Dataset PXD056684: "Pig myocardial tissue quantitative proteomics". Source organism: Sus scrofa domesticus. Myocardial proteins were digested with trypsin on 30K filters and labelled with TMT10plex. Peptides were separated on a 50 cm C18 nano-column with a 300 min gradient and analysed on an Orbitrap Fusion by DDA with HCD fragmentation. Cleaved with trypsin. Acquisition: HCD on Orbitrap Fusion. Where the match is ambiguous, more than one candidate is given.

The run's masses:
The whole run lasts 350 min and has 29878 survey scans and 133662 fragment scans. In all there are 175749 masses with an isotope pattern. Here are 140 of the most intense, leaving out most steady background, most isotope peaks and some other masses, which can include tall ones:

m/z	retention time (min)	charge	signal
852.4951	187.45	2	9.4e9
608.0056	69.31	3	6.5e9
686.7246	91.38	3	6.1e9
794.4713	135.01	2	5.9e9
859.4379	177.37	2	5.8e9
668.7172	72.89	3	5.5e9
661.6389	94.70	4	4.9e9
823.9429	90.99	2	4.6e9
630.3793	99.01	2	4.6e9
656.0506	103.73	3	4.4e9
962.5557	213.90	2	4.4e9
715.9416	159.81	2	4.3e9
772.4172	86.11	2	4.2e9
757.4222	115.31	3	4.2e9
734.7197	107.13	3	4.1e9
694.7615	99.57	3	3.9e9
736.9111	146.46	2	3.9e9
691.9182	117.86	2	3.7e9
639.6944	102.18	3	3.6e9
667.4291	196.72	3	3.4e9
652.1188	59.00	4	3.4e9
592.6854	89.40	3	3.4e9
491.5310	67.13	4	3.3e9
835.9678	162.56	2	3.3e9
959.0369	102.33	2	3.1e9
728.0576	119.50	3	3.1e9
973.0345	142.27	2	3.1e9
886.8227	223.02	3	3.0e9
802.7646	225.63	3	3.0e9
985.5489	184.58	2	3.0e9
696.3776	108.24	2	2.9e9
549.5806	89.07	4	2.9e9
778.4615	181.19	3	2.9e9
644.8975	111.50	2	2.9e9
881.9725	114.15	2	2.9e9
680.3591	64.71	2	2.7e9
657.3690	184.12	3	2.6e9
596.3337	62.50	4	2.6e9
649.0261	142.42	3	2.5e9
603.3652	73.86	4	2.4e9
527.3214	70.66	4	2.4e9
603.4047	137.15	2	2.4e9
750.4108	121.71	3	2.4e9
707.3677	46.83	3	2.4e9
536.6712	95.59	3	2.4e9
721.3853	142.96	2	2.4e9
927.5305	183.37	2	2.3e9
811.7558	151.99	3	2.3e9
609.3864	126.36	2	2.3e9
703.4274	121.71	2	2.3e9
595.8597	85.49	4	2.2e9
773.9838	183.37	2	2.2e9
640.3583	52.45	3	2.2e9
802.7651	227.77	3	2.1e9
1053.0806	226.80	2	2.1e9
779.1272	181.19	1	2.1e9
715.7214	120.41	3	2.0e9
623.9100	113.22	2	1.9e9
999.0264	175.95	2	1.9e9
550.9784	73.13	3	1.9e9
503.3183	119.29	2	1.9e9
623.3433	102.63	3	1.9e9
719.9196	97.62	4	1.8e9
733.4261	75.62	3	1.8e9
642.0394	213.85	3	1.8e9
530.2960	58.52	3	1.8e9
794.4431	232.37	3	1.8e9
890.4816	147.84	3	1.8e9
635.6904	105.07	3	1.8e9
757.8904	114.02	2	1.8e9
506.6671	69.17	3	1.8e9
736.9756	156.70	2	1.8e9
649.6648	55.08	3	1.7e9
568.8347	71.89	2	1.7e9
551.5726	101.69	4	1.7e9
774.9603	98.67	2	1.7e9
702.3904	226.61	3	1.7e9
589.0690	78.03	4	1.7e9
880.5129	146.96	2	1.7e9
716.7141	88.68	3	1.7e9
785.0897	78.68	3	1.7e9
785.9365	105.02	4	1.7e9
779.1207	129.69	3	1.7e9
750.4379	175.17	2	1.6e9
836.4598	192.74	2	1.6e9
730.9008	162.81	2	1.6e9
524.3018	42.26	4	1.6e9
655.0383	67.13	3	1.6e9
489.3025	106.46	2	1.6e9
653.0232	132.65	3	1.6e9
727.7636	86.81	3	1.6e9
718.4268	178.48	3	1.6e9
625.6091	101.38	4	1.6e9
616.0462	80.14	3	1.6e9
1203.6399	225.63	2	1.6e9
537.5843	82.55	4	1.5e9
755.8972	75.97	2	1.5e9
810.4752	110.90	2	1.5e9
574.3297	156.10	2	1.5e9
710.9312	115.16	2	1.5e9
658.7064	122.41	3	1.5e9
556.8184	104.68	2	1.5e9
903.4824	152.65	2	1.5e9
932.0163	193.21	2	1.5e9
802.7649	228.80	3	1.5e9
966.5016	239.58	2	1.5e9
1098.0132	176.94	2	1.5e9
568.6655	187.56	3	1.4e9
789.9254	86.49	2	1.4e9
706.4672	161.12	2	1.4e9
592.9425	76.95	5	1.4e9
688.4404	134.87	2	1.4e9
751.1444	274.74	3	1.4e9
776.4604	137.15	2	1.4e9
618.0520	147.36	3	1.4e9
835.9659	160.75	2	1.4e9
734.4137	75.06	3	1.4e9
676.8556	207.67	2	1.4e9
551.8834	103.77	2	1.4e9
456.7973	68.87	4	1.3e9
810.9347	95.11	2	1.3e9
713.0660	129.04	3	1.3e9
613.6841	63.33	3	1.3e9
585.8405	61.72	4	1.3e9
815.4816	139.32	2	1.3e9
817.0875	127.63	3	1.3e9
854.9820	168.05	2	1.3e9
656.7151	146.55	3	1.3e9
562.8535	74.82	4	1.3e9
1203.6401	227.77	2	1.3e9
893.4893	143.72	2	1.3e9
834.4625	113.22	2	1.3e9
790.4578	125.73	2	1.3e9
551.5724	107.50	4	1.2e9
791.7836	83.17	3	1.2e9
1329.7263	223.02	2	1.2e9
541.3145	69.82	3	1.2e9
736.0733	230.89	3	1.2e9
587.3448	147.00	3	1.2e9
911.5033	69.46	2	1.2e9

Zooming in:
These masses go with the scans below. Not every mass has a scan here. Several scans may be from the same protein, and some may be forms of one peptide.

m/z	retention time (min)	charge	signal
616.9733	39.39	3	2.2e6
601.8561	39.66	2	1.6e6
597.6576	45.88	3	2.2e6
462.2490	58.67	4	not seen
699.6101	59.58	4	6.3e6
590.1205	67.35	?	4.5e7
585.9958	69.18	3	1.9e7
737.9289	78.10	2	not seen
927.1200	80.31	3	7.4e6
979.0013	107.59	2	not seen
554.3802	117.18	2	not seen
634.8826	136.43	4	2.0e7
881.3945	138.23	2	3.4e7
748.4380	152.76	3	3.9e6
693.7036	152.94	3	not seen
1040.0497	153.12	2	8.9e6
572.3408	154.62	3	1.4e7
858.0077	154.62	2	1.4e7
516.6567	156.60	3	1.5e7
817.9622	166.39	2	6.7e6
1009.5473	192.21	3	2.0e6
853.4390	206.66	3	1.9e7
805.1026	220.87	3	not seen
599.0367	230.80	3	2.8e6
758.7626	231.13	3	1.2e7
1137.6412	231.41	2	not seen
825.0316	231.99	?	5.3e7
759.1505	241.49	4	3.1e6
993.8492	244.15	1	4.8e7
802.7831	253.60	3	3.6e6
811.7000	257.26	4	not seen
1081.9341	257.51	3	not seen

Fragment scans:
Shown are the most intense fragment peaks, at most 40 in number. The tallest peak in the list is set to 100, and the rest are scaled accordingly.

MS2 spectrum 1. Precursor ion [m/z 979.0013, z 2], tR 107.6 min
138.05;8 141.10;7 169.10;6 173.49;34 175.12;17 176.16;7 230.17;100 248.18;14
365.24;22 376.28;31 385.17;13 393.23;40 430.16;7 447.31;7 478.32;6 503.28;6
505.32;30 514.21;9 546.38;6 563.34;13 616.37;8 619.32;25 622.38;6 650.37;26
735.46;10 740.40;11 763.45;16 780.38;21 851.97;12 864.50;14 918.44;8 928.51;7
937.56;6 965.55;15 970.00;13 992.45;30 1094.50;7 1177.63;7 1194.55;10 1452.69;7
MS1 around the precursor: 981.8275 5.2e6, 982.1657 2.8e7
Top hit: (+229.16)-YLGSLTTPDC(+57.02)DEK(+229.16) - almost certain, 99%
Annotation:
y1: 376.28
y2: 505.32
y4: 780.38
y6: 992.45
y8: 1194.55
b1: 393.23
b3: 563.34
b4: 650.37
b5: 763.45
b6: 864.50
b7: 965.55
b9: 1177.63
b11: 1452.69
a1: 365.24
a2: 478.32
a4: 622.38
a5: 735.46
a7: 937.56
precursor-H2O^2: 970.00
tag ion: 230.17

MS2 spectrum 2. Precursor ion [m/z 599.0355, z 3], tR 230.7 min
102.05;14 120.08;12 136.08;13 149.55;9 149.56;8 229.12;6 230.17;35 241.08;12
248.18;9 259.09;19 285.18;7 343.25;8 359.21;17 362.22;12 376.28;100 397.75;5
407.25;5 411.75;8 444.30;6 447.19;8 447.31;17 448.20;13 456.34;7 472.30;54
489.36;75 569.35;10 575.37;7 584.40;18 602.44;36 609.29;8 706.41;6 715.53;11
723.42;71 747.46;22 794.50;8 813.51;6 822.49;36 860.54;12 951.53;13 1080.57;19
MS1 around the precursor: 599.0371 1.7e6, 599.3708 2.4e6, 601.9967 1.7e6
Top hit: (+229.16)-ELPPGVEELLLK(+229.16) - almost certain, 99%
Annotation:
y1: 376.28
y2: 489.36
y3: 602.44
y4: 715.53
b1: 359.21
b2: 472.30
b3: 569.35
b5: 723.42
b6: 822.49
b7: 951.53
b8: 1080.57
a2: 444.30
a6: 794.50
internal VE: 229.12
internal EE-H2O: 241.08
internal EE: 259.09
internal PPGVEE: 609.29
imm E: 102.05
tag ion: 230.17

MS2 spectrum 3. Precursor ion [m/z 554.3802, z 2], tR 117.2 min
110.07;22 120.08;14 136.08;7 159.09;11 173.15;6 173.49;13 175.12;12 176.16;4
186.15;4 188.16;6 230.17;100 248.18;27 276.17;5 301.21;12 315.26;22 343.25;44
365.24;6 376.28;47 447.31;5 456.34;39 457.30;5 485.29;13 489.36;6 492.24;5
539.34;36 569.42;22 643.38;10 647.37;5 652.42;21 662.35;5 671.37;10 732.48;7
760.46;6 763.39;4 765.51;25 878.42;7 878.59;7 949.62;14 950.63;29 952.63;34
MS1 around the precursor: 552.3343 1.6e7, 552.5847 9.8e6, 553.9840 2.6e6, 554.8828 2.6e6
Top hit: (+229.16)-LLLLPPGR - about even, 45%; (+229.16)-LLLPLGPR - less likely, 15%; other - about even, 40%
Annotation (best match):
y1: 175.12
b1: 343.25
b2: 456.34
b3: 569.42
a1: 315.26
tag ion: 230.17

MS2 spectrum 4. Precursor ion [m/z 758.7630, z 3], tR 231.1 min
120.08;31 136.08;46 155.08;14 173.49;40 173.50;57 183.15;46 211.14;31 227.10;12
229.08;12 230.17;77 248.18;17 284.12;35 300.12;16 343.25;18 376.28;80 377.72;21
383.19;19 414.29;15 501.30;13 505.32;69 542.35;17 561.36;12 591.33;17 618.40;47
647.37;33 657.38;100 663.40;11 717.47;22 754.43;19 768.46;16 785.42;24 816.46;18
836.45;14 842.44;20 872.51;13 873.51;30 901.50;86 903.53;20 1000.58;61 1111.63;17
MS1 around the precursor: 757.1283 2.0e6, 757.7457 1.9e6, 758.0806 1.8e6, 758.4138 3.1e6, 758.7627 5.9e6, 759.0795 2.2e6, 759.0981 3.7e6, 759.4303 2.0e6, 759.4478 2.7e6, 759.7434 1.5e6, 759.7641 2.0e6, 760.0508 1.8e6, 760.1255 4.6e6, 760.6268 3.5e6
Top hit: (+229.16)-LAQDPFPLYPGEVLEK(+229.16) - almost certain, 99%
Annotation:
y1: 376.28
y2: 505.32
y3: 618.40
y4: 717.47
y6: 903.53
y7: 1000.58
b1: 343.25
b2: 414.29
b3: 542.35
b4: 657.38
b5: 754.43
b6: 901.50
b8: 1111.63
internal PG: 155.08
internal PL-CO: 183.15
internal PL: 211.14
internal PGE: 284.12
internal PGEV: 383.19
imm F: 120.08
imm Y: 136.08
tag ion: 230.17

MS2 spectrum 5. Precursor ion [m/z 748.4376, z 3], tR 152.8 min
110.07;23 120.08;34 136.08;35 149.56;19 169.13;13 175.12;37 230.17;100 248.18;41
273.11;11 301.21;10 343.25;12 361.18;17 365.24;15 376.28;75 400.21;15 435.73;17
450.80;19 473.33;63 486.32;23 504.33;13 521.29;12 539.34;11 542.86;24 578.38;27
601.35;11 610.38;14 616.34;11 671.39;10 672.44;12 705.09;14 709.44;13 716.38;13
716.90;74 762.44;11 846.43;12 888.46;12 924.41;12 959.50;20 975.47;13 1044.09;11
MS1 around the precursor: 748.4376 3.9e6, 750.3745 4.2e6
Top hit: (+229.16)-LK(+229.16)AEALAIETEAELQR - almost certain, 99%
Annotation:
y1: 175.12
y5: 616.34
y7: 846.43
y8: 975.47
b1: 343.25
b4^2: 450.80
b5^2: 486.32
b6^2: 542.86
b7^2: 578.38
tag ion: 230.17

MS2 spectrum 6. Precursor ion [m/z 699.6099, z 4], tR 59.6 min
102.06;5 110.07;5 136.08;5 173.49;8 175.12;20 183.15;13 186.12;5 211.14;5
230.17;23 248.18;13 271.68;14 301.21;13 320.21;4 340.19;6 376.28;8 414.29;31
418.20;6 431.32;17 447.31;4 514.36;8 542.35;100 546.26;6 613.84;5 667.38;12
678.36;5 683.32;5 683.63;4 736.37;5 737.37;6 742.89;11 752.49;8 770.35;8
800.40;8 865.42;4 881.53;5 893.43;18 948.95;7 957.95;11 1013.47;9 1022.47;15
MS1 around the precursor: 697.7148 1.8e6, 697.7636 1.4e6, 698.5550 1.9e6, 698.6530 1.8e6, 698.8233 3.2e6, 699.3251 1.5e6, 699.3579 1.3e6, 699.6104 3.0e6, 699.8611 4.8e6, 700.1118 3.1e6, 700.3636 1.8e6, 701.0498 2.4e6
Top hit: (+229.16)-ALQPLEEGEDEEK(+229.16)VSHQAGDR - almost certain, 99%
Annotation:
y1: 175.12
y4: 418.20
y5: 546.26
y6: 683.32
y7: 770.35
y9^2: 613.84
y10^2: 678.36
y11^2: 742.89
y12^2: 800.40
y14^2: 893.43
y15^2: 957.95
y16^2: 1022.47
b1: 301.21
b2: 414.29
b3: 542.35
b5: 752.49
b6: 881.53
y15-H2O^2: 948.95
y16-H2O^2: 1013.47
a3: 514.36
internal PL-CO: 183.15
internal PL: 211.14
internal PLE: 340.19
imm E: 102.06
imm H: 110.07
tag ion: 230.17

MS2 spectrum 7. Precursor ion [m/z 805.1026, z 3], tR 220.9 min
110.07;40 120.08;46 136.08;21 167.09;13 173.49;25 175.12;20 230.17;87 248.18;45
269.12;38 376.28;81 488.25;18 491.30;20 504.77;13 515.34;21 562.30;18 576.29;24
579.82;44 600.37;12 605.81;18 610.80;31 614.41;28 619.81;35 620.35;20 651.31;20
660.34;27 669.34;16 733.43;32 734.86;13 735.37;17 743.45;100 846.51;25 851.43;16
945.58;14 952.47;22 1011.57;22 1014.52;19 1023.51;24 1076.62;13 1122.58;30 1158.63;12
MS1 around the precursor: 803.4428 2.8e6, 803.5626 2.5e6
Top hit: (+229.16)-WAIQNN(+0.98)GHSVMVLLEDK(+229.16) - highly likely, 85%; (+229.16)-WAIQN(+0.98)NGHSVMVLLEDK(+229.16) - less likely, 10%
Annotation (best match):
y1: 376.28
y2: 491.30
y3: 620.35
y4: 733.43
y5: 846.51
y6: 945.58
y7: 1076.62
b3: 600.37
b7: 1014.52
b8^2: 576.29
b9^2: 619.81
b10^2: 669.34
b11^2: 734.86
b9-H2O^2: 610.80
b10-H2O^2: 660.34
imm H: 110.07
tag ion: 230.17
b11^2+i: 735.37

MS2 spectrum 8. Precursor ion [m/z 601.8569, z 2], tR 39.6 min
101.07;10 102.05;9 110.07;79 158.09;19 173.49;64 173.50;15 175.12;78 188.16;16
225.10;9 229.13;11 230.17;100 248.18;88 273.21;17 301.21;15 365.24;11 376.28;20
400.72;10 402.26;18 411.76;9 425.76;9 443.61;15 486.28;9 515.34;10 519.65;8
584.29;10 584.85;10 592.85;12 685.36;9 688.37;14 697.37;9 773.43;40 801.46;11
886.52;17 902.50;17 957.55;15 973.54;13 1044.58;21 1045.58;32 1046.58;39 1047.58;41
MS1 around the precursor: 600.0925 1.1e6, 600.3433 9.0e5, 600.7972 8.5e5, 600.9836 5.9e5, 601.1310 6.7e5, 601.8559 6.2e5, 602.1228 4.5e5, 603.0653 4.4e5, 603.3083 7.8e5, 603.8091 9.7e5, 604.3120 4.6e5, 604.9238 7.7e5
Top hit: (+229.16)-ATISGGGLAAR - almost certain, 99%
Annotation:
y1: 175.12
y8: 688.37
y9: 801.46
y10: 902.50
b1: 301.21
b2: 402.26
b3: 515.34
b7: 773.43
b8: 886.52
b9: 957.55
y1-NH3: 158.09
y2-NH3: 229.13
a1: 273.21
precursor-H2O^2: 592.85
tag ion: 230.17

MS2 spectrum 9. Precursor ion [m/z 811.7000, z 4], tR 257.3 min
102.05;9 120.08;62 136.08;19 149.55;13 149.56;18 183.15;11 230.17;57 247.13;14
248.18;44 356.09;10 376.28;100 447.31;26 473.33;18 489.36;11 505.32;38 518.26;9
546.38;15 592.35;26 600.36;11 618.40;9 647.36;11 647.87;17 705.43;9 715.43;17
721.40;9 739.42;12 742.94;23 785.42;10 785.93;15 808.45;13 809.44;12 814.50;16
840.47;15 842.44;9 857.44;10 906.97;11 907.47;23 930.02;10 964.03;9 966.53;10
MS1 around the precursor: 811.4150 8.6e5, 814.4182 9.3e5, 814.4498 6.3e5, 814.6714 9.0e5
Top hit: (+229.16)-VVWTVFQEPIQLHENQILTFSEK(+229.16) - highly likely, 90%
Annotation:
y1: 376.28
y2: 505.32
y3: 592.35
y4: 739.42
y5: 840.47
b4: 715.43
b5: 814.50
y4-H2O: 721.40
imm E: 102.05
imm F: 120.08
tag ion: 230.17

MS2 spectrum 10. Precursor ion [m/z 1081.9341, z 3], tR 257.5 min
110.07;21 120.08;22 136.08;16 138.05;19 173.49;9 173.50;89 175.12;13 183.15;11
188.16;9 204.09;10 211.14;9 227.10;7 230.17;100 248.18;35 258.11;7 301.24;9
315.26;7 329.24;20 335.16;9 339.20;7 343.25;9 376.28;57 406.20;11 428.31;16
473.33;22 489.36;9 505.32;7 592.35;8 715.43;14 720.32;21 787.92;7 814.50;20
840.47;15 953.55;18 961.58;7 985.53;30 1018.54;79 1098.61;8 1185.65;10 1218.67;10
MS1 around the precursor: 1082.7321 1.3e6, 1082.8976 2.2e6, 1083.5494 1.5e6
Same neutral mass as scan 9, in a different charge state and at about the same time. Shared peaks include that scan's b4, b5, y1, y2, y3 and y5.
Top hit: (+229.16)-VVWTVFQEPIQLHENQILTFSEK(+229.16) - almost certain, 99%
Annotation:
y1: 376.28
y2: 505.32
y3: 592.35
y5: 840.47
y6: 953.55
y11^2: 787.92
b1: 329.24
b2: 428.31
b4: 715.43
b5: 814.50
b6: 961.58
b8: 1218.67
a1: 301.24
internal PIQ: 339.20
imm H: 110.07
imm F: 120.08
tag ion: 230.17

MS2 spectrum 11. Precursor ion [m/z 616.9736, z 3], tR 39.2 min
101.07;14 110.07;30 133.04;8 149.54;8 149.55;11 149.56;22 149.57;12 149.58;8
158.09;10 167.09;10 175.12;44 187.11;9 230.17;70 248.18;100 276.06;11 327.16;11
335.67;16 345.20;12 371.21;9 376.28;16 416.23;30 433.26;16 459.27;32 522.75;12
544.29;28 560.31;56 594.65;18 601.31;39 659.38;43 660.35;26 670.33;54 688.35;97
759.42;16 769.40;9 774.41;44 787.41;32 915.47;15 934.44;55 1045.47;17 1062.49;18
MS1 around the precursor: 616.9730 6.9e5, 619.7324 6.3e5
Top hit: (+229.16)-DAQGSVQC(+57.02)DVTGQVR - almost certain, 99%
Annotation:
y1: 175.12
y4: 459.27
y5: 560.31
y6: 659.38
y7: 774.41
y8: 934.44
y9: 1062.49
b1: 345.20
b2: 416.23
b3: 544.29
b4: 601.31
b5: 688.35
b6: 787.41
b7: 915.47
y1-NH3: 158.09
y9-NH3: 1045.47
y9-H2O^2: 522.75
b5-H2O: 670.33
b6-H2O: 769.40
a5: 660.35
a6: 759.42
internal SV: 187.11
internal C(+57.02)D: 276.06
imm Q: 101.07
imm C(cam): 133.04
tag ion: 230.17

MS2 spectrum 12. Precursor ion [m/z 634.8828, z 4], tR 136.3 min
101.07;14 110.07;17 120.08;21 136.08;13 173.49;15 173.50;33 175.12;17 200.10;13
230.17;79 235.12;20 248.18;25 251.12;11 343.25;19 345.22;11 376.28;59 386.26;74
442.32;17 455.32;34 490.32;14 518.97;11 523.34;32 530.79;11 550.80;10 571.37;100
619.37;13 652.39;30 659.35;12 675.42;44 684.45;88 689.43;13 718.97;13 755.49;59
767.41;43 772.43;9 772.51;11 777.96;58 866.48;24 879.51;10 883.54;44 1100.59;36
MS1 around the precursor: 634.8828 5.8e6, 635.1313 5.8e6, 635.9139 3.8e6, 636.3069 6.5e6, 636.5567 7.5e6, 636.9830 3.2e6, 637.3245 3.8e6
Top hit: (+229.16)-LVEIAQVPK(+229.16)PHVDEFK(+229.16) - almost certain, 99%
Annotation:
y1: 376.28
y2: 523.34
y3: 652.39
y4: 767.41
y5: 866.48
y7: 1100.59
y7^2: 550.80
y9^2: 777.96
y9^3: 518.97
b1: 343.25
b2: 442.32
b3: 571.37
b4: 684.45
b5: 755.49
b6: 883.54
b9^2: 718.97
internal AQ: 200.10
internal PH: 235.12
internal PK(+229.16): 455.32
internal PK(+229.16)PH: 689.43
imm Q: 101.07
imm H: 110.07
imm F: 120.08
tag ion: 230.17

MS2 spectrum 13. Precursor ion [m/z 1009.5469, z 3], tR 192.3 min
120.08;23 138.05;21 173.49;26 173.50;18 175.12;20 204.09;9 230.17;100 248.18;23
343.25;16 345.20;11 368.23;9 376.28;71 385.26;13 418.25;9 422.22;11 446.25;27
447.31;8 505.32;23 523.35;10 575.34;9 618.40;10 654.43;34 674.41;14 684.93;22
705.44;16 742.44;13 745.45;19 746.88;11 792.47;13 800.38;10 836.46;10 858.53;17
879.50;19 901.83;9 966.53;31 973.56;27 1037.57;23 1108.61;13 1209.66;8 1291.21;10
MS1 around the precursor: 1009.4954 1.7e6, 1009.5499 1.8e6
Top hit: (+229.16)-SEPTQALELTEDDIK(+229.16)EDGIVPLR - highly likely, 90%
Annotation:
y1: 175.12
y3: 385.26
y6: 654.43
y10^2: 684.93
y11^2: 742.44
y21^2: 1291.21
b2: 446.25
y3-NH3: 368.23
a2: 418.25
tag ion: 230.17

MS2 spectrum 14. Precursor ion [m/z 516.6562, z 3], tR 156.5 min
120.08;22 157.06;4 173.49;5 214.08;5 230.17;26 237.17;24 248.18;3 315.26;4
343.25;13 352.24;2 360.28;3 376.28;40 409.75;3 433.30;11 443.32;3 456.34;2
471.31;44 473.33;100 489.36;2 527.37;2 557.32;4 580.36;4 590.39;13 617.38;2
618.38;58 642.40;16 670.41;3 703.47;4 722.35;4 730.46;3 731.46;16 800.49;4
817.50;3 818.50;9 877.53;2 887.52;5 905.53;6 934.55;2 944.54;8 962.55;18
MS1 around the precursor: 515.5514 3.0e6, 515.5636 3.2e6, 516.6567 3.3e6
Top hit: (+229.16)-IPPPPSSLPGK(+229.16) - almost certain, 99%
Annotation:
y1: 376.28
y2: 433.30
y5: 730.46
y6: 817.50
b1: 343.25
b5: 731.46
b6: 818.50
b7: 905.53
b6-H2O: 800.49
b7-H2O: 887.52
a1: 315.26
a5: 703.47
a7: 877.53
tag ion: 230.17

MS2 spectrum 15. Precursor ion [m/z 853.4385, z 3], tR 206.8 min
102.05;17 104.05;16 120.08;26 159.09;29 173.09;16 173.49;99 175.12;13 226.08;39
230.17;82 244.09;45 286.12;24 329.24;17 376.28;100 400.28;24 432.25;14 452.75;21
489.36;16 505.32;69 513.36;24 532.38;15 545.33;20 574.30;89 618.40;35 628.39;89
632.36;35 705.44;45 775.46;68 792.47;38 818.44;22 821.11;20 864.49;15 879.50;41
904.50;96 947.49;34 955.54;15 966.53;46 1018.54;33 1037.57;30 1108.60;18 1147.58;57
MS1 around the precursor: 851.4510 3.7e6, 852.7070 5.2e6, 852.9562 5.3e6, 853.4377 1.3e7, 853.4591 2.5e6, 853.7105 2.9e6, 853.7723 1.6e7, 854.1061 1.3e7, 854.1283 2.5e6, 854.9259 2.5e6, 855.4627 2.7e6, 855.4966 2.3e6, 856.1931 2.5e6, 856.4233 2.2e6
Top hit: none found

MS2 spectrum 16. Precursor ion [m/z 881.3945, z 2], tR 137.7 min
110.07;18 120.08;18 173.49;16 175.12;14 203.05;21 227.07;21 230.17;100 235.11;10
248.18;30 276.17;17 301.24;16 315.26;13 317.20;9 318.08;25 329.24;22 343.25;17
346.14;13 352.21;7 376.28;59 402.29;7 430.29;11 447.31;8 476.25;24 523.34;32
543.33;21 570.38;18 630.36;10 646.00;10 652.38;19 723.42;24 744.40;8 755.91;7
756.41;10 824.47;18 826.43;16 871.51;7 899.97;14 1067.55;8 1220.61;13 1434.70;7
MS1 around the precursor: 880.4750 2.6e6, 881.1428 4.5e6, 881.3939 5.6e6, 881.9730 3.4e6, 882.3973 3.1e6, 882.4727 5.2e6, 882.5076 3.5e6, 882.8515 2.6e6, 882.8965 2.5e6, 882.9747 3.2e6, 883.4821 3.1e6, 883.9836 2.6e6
Top hit: (+42.01)-C(+57.02)DFTEDQTAEFK(+229.16) - almost certain, 99%
Annotation:
y1: 376.28
y2: 523.34
y3: 652.38
y4: 723.42
y5: 824.47
y7: 1067.55
b1: 203.05
b2: 318.08
imm F: 120.08
tag ion: 230.17
Looks chimeric with: (+229.16)-VVDSLQTSLDAETR [z=2] - y1 175.12, y2 276.17, y4 476.25, b3 543.33, b4 630.36, b6 871.51, y11 1220.61, y13 1434.70

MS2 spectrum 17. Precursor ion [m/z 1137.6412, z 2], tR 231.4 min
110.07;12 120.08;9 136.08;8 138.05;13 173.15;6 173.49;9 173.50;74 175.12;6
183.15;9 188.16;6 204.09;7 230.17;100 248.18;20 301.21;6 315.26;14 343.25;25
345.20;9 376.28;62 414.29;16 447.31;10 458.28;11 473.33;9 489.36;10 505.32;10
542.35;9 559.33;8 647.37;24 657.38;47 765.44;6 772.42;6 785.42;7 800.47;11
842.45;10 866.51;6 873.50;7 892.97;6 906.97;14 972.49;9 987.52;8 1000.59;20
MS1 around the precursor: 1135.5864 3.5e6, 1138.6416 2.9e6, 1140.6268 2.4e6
Same neutral mass as scan 4, at another charge and at about the same time. Shared peaks include that scan's b1, b2, b3, b4, y1, y2 and y7.
Top hit: (+229.16)-LAQDPFPLYPGEVLEK(+229.16) - highly likely, 90%
Annotation:
y1: 376.28
y2: 505.32
y7: 1000.59
b1: 343.25
b2: 414.29
b3: 542.35
b4: 657.38
a1: 315.26
imm F: 120.08
imm Y: 136.08
tag ion: 230.17

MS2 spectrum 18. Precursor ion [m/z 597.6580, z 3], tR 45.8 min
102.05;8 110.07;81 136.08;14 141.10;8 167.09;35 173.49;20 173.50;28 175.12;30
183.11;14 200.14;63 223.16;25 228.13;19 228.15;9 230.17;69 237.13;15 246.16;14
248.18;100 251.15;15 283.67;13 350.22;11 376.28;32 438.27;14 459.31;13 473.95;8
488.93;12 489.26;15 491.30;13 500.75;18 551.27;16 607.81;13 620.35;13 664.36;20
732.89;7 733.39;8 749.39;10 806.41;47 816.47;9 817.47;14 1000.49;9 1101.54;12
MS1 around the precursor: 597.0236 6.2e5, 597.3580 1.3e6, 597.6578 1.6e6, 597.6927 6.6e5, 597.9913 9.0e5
Top hit: no peptide assigned

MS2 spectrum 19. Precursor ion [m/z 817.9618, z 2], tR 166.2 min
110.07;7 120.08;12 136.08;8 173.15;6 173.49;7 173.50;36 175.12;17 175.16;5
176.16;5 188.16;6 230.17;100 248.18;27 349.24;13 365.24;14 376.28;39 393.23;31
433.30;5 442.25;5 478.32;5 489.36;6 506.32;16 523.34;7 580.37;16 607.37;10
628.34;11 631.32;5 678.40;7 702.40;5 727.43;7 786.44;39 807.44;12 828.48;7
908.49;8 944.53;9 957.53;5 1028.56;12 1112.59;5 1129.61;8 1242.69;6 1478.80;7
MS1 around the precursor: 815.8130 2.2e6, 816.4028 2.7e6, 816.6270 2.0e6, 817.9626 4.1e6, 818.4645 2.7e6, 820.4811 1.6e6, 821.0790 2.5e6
Top hit: (+229.16)-YLTAETFGFK(+229.16) - almost certain, 99%
Annotation:
y1: 376.28
y2: 523.34
y3: 580.37
y4: 727.43
y5: 828.48
y6: 957.53
y7: 1028.56
y8: 1129.61
y9: 1242.69
b1: 393.23
b2: 506.32
b3: 607.37
b4: 678.40
b5: 807.44
b6: 908.49
b8: 1112.59
a1: 365.24
a2: 478.32
imm F: 120.08
imm Y: 136.08
tag ion: 230.17

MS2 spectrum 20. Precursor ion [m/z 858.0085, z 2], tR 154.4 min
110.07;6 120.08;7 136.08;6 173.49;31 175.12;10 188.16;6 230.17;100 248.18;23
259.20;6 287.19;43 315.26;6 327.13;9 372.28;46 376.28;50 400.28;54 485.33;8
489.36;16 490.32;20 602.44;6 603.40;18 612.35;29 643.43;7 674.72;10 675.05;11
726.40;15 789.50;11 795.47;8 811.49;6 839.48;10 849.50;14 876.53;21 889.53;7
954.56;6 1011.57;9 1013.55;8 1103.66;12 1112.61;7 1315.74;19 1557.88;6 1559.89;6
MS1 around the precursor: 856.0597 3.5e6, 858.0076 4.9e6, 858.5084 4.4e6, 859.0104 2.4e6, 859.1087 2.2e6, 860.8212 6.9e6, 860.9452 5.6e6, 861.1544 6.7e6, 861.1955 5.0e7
Top hit: (+229.16)-GLPDNISSVLNK(+229.16) - almost certain, 99%
Annotation:
y1: 376.28
y2: 490.32
y3: 603.40
y5: 789.50
y6: 876.53
y8: 1103.66
y10: 1315.74
b1: 287.19
b2: 400.28
b4: 612.35
b5: 726.40
b6: 839.48
b8: 1013.55
b9: 1112.61
a1: 259.20
a2: 372.28
a6: 811.49
precursor-NH3^2: 849.50
internal PDN: 327.13
tag ion: 230.17

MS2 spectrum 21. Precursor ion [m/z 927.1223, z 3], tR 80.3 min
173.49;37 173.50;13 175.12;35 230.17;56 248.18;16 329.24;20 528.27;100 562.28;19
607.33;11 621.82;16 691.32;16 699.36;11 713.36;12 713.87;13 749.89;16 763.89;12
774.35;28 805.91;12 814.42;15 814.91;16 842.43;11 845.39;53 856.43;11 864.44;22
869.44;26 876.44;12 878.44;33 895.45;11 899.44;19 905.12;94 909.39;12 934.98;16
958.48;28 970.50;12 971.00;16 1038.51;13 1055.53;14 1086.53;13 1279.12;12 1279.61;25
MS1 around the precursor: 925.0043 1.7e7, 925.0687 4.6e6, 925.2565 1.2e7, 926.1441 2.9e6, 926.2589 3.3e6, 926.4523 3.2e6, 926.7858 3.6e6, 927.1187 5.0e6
Top hit: unidentified

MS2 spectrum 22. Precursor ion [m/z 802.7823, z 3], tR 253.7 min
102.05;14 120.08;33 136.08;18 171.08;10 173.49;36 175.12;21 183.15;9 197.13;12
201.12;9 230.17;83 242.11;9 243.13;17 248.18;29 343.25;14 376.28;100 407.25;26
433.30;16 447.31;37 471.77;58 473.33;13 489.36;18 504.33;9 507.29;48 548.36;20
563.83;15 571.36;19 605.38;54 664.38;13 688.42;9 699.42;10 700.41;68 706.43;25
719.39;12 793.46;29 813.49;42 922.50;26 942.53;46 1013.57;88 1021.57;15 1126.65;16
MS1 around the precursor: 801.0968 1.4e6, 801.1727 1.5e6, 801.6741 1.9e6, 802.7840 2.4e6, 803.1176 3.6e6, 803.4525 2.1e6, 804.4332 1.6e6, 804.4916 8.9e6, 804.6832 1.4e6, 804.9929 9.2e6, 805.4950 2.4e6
Top hit: (+229.16)-DLLELEALSTAVESTGTAK(+229.16) - almost certain, 98%
Annotation:
y1: 376.28
y2: 447.31
y3: 548.36
y4: 605.38
y5: 706.43
y6: 793.46
y7: 922.50
y8: 1021.57
b3: 571.36
b4: 700.41
b5: 813.49
b6: 942.53
b7: 1013.57
b8: 1126.65
y5-H2O: 688.42
internal LS: 201.12
internal LE: 243.13
imm E: 102.05
tag ion: 230.17

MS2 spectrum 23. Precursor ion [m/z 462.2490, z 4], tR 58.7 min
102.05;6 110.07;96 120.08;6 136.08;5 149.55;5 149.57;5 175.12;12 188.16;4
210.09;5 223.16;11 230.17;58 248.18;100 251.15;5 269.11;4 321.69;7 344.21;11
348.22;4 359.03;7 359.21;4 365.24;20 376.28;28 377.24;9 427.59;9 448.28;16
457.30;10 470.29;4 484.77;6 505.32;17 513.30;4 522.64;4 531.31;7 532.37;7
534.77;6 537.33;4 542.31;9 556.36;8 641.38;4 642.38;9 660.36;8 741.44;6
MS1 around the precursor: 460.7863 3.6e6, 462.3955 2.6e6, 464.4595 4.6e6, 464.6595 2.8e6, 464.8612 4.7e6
Top hit: (+229.16)-FAMEM(+15.99)HIVHEK(+229.16) - about even, 50%; (+229.16)-FAM(+15.99)EMHIVHEK(+229.16) - about even, 50%
Annotation (best match):
y1: 376.28
y2: 505.32
y3: 642.38
y3^2: 321.69
y4: 741.44
b1: 377.24
b2: 448.28
imm E: 102.05
imm H: 110.07
imm F: 120.08
tag ion: 230.17

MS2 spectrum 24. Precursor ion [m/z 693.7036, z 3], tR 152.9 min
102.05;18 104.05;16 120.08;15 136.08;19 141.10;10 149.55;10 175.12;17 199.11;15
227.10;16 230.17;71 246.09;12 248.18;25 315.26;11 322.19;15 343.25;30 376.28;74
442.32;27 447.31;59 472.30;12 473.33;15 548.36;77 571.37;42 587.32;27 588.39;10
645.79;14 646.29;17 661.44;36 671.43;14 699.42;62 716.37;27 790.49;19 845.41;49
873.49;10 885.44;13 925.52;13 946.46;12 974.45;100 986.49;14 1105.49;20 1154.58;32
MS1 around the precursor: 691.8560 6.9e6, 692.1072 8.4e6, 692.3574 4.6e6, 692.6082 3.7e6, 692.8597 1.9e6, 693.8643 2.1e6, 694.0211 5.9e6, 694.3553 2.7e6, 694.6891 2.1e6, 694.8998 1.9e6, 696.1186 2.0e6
Top hit: (+229.16)-LVEQPEPATGYTLEFR - almost certain, 99%
Annotation:
y1: 175.12
y2: 322.19
y7: 885.44
y8: 986.49
y10: 1154.58
b1: 343.25
b2: 442.32
b3: 571.37
b4: 699.42
b6: 925.52
a1: 315.26
a4: 671.43
imm E: 102.05
imm F: 120.08
imm Y: 136.08
tag ion: 230.17
Looks chimeric with: (+229.16)-LEDEEEMNAELTAK(+229.16) [z=3] - y1 376.28, y2 447.31, b2 472.30, y3 548.36, b3 587.32, y4 661.44, b4 716.37, y5 790.49, b5 845.41, b6 974.45, b7 1105.49

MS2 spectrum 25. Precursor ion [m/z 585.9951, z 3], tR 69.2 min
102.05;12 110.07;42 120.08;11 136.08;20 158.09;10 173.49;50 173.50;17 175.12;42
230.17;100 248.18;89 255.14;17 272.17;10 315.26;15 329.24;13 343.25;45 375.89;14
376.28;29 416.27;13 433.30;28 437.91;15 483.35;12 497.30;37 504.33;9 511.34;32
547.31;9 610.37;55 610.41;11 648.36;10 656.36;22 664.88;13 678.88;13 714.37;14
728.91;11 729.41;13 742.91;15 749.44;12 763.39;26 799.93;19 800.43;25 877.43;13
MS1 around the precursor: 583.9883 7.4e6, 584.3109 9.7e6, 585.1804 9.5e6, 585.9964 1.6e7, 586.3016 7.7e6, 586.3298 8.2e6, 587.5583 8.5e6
Top hit: (+229.16)-VSMTDNIRPLQPR - almost certain, 99%
Annotation:
y1: 175.12
y2: 272.17
y5: 610.37
y8^2: 497.30
y12^2: 714.37
b1: 329.24
b2: 416.27
b3: 547.31
b4: 648.36
b5: 763.39
b6: 877.43
b10^2: 678.88
b11^2: 742.91
y1-NH3: 158.09
y2-NH3: 255.14
y6-NH3: 749.44
tag ion: 230.17

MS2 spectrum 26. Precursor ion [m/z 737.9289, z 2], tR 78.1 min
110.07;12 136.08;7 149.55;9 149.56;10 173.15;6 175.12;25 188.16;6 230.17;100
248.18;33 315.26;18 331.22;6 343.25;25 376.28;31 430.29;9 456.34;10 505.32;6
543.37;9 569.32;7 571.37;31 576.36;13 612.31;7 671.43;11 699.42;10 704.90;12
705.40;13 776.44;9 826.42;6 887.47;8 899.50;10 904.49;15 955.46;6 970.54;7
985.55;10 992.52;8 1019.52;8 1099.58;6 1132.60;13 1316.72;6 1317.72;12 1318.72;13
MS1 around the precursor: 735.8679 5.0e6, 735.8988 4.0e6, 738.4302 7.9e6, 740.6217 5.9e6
Top hit: (+229.16)-ILDQAEAEK(+229.16) - almost certain, 99%
Annotation:
y1: 376.28
y2: 505.32
y3: 576.36
y4: 705.40
y5: 776.44
y6: 904.49
y7: 1019.52
y8: 1132.60
b1: 343.25
b2: 456.34
b3: 571.37
b4: 699.42
b6: 899.50
b7: 970.54
b8: 1099.58
y6-NH3: 887.47
a1: 315.26
a3: 543.37
tag ion: 230.17
Looks chimeric with: (+229.16)-TVLQAGADVGIEQEGTVHR [z=3] - y1 175.12, b2 430.29, y5 569.32, b4 671.43, y7 826.42, y8 955.46, b8 985.55

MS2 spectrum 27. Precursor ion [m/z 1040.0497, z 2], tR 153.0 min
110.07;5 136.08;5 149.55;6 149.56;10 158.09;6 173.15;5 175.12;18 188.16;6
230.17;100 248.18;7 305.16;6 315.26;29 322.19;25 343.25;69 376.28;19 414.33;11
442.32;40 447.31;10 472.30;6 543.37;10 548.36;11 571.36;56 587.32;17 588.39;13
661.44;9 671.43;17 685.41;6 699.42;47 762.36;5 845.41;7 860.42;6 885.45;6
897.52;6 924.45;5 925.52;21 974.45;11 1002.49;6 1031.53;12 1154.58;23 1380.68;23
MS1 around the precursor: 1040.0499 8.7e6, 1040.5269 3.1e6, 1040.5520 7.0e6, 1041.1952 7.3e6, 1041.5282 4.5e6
Same neutral mass as scan 24, at another charge and at about the same time. The peaks in common include that scan's b2, b3, b4, b6, y1, y2, y7 and y10.
Top hit: (+229.16)-LVEQPEPATGYTLEFR - almost certain, 99%
Annotation:
y1: 175.12
y2: 322.19
y7: 885.45
y10: 1154.58
y12: 1380.68
b1: 343.25
b2: 442.32
b3: 571.36
b4: 699.42
b6: 925.52
y1-NH3: 158.09
y2-NH3: 305.16
y15-NH3^2: 860.42
a1: 315.26
a2: 414.33
a3: 543.37
a4: 671.43
a6: 897.52
precursor-NH3^2: 1031.53
imm Y: 136.08
tag ion: 230.17
Looks chimeric with: (+229.16)-LEDEEEMNAELTAK(+229.16) [z=2] - y1 376.28, y2 447.31, b2 472.30, y3 548.36, b3 587.32, y4 661.44, b5 845.41, b6 974.45

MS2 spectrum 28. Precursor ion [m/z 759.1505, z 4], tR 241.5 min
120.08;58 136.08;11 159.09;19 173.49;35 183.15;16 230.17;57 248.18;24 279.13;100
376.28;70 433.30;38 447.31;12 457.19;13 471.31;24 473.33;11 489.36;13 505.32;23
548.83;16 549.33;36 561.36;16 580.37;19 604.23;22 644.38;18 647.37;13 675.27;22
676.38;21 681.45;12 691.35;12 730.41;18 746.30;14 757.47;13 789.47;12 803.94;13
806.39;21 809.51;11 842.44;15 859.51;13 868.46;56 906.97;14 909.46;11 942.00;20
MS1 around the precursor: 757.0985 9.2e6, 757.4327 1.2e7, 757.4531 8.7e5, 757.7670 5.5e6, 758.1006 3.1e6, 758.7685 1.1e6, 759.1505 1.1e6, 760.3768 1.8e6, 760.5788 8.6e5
Top hit: (+229.16)-NFGEEVDDENLK(+229.16)ELFSQFGK(+229.16) as its M+1 isotope - about even, 60%; other - about even, 40%
Annotation:
y1: 376.28
y2: 433.30
y3: 580.37
b5: 806.39
imm F: 120.08
tag ion: 230.17

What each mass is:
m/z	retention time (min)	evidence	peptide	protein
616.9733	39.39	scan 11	(+229.16)-DAQGSVQC(+57.02)DVTGQVR	MVP
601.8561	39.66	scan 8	(+229.16)-ATISGGGLAAR	CA4
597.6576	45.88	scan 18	unknown	-
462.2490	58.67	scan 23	(+229.16)-FAMEM(+15.99)HIVHEK(+229.16) (site uncertain)	CA4
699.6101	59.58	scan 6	(+229.16)-ALQPLEEGEDEEK(+229.16)VSHQAGDR	MVP
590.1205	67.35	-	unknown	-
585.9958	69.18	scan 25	(+229.16)-VSMTDNIRPLQPR	CA4
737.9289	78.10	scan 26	(+229.16)-ILDQAEAEK(+229.16)	MVP
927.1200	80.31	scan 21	unknown	-
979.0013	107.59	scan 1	(+229.16)-YLGSLTTPDC(+57.02)DEK(+229.16)	CA4
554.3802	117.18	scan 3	(+229.16)-LLLLPPGR (only a guess)	-
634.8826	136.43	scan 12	(+229.16)-LVEIAQVPK(+229.16)PHVDEFK(+229.16)	UGP2
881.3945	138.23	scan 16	(+42.01)-C(+57.02)DFTEDQTAEFK(+229.16)	MYL6
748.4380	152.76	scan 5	(+229.16)-LK(+229.16)AEALAIETEAELQR	MVP
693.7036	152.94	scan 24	(+229.16)-LVEQPEPATGYTLEFR	FSCN1
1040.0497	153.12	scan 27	(+229.16)-LVEQPEPATGYTLEFR	FSCN1
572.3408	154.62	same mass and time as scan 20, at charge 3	(+229.16)-GLPDNISSVLNK(+229.16)	UGP2
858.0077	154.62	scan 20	(+229.16)-GLPDNISSVLNK(+229.16)	UGP2
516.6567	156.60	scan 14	(+229.16)-IPPPPSSLPGK(+229.16)	Signal peptide peptidase-like 2B (A0A8D0PNT7)
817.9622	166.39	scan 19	(+229.16)-YLTAETFGFK(+229.16)	FSCN1
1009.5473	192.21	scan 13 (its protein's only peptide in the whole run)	(+229.16)-SEPTQALELTEDDIK(+229.16)EDGIVPLR	TXNL1 (rests on one peptide)
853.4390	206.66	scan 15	unknown	-
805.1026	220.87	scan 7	(+229.16)-WAIQNN(+0.98)GHSVMVLLEDK(+229.16) (site uncertain)	CA4
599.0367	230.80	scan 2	(+229.16)-ELPPGVEELLLK(+229.16)	MVP
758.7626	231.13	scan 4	(+229.16)-LAQDPFPLYPGEVLEK(+229.16)	MVP
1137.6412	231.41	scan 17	(+229.16)-LAQDPFPLYPGEVLEK(+229.16)	MVP
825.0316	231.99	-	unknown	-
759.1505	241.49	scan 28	(+229.16)-NFGEEVDDENLK(+229.16)ELFSQFGK(+229.16) as its M+1 isotope (uncertain)	Polyadenylate-binding protein (A0A8D0QQQ4), if the peptide is right
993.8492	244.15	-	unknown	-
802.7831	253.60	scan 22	(+229.16)-DLLELEALSTAVESTGTAK(+229.16)	MVP
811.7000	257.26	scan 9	(+229.16)-VVWTVFQEPIQLHENQILTFSEK(+229.16)	CA4
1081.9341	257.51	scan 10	(+229.16)-VVWTVFQEPIQLHENQILTFSEK(+229.16)	CA4

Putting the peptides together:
- Scans 1, 7, 8, 9, 10, 23 and 25: 6 peptides of Carbonic anhydrase 4 (CA4, A0A8D1G474). These scans cover residues 81-108, 135-145, 300-335 and 344-356 of its 392 residues.
- Scans 2, 4, 5, 6, 11, 17, 22 and 26: 7 peptides of Major vault protein (MVP, A0A4X1TW99). These scans cover residues 68-82, 92-107, 336-356, 418-429, 693-701, 705-723 and 746-761 of its 900 residues.
- Scans 12 and 20: 2 peptides of UTP--glucose-1-phosphate uridylyltransferase (UGP2, P79303). These scans cover residues 96-107 and 304-319 of its 508 residues.
- Scans 19, 24 and 27: 2 peptides of Fascin (FSCN1, A0A4X1TSZ4). These scans cover residues 23-32 and 202-217 of its 493 residues.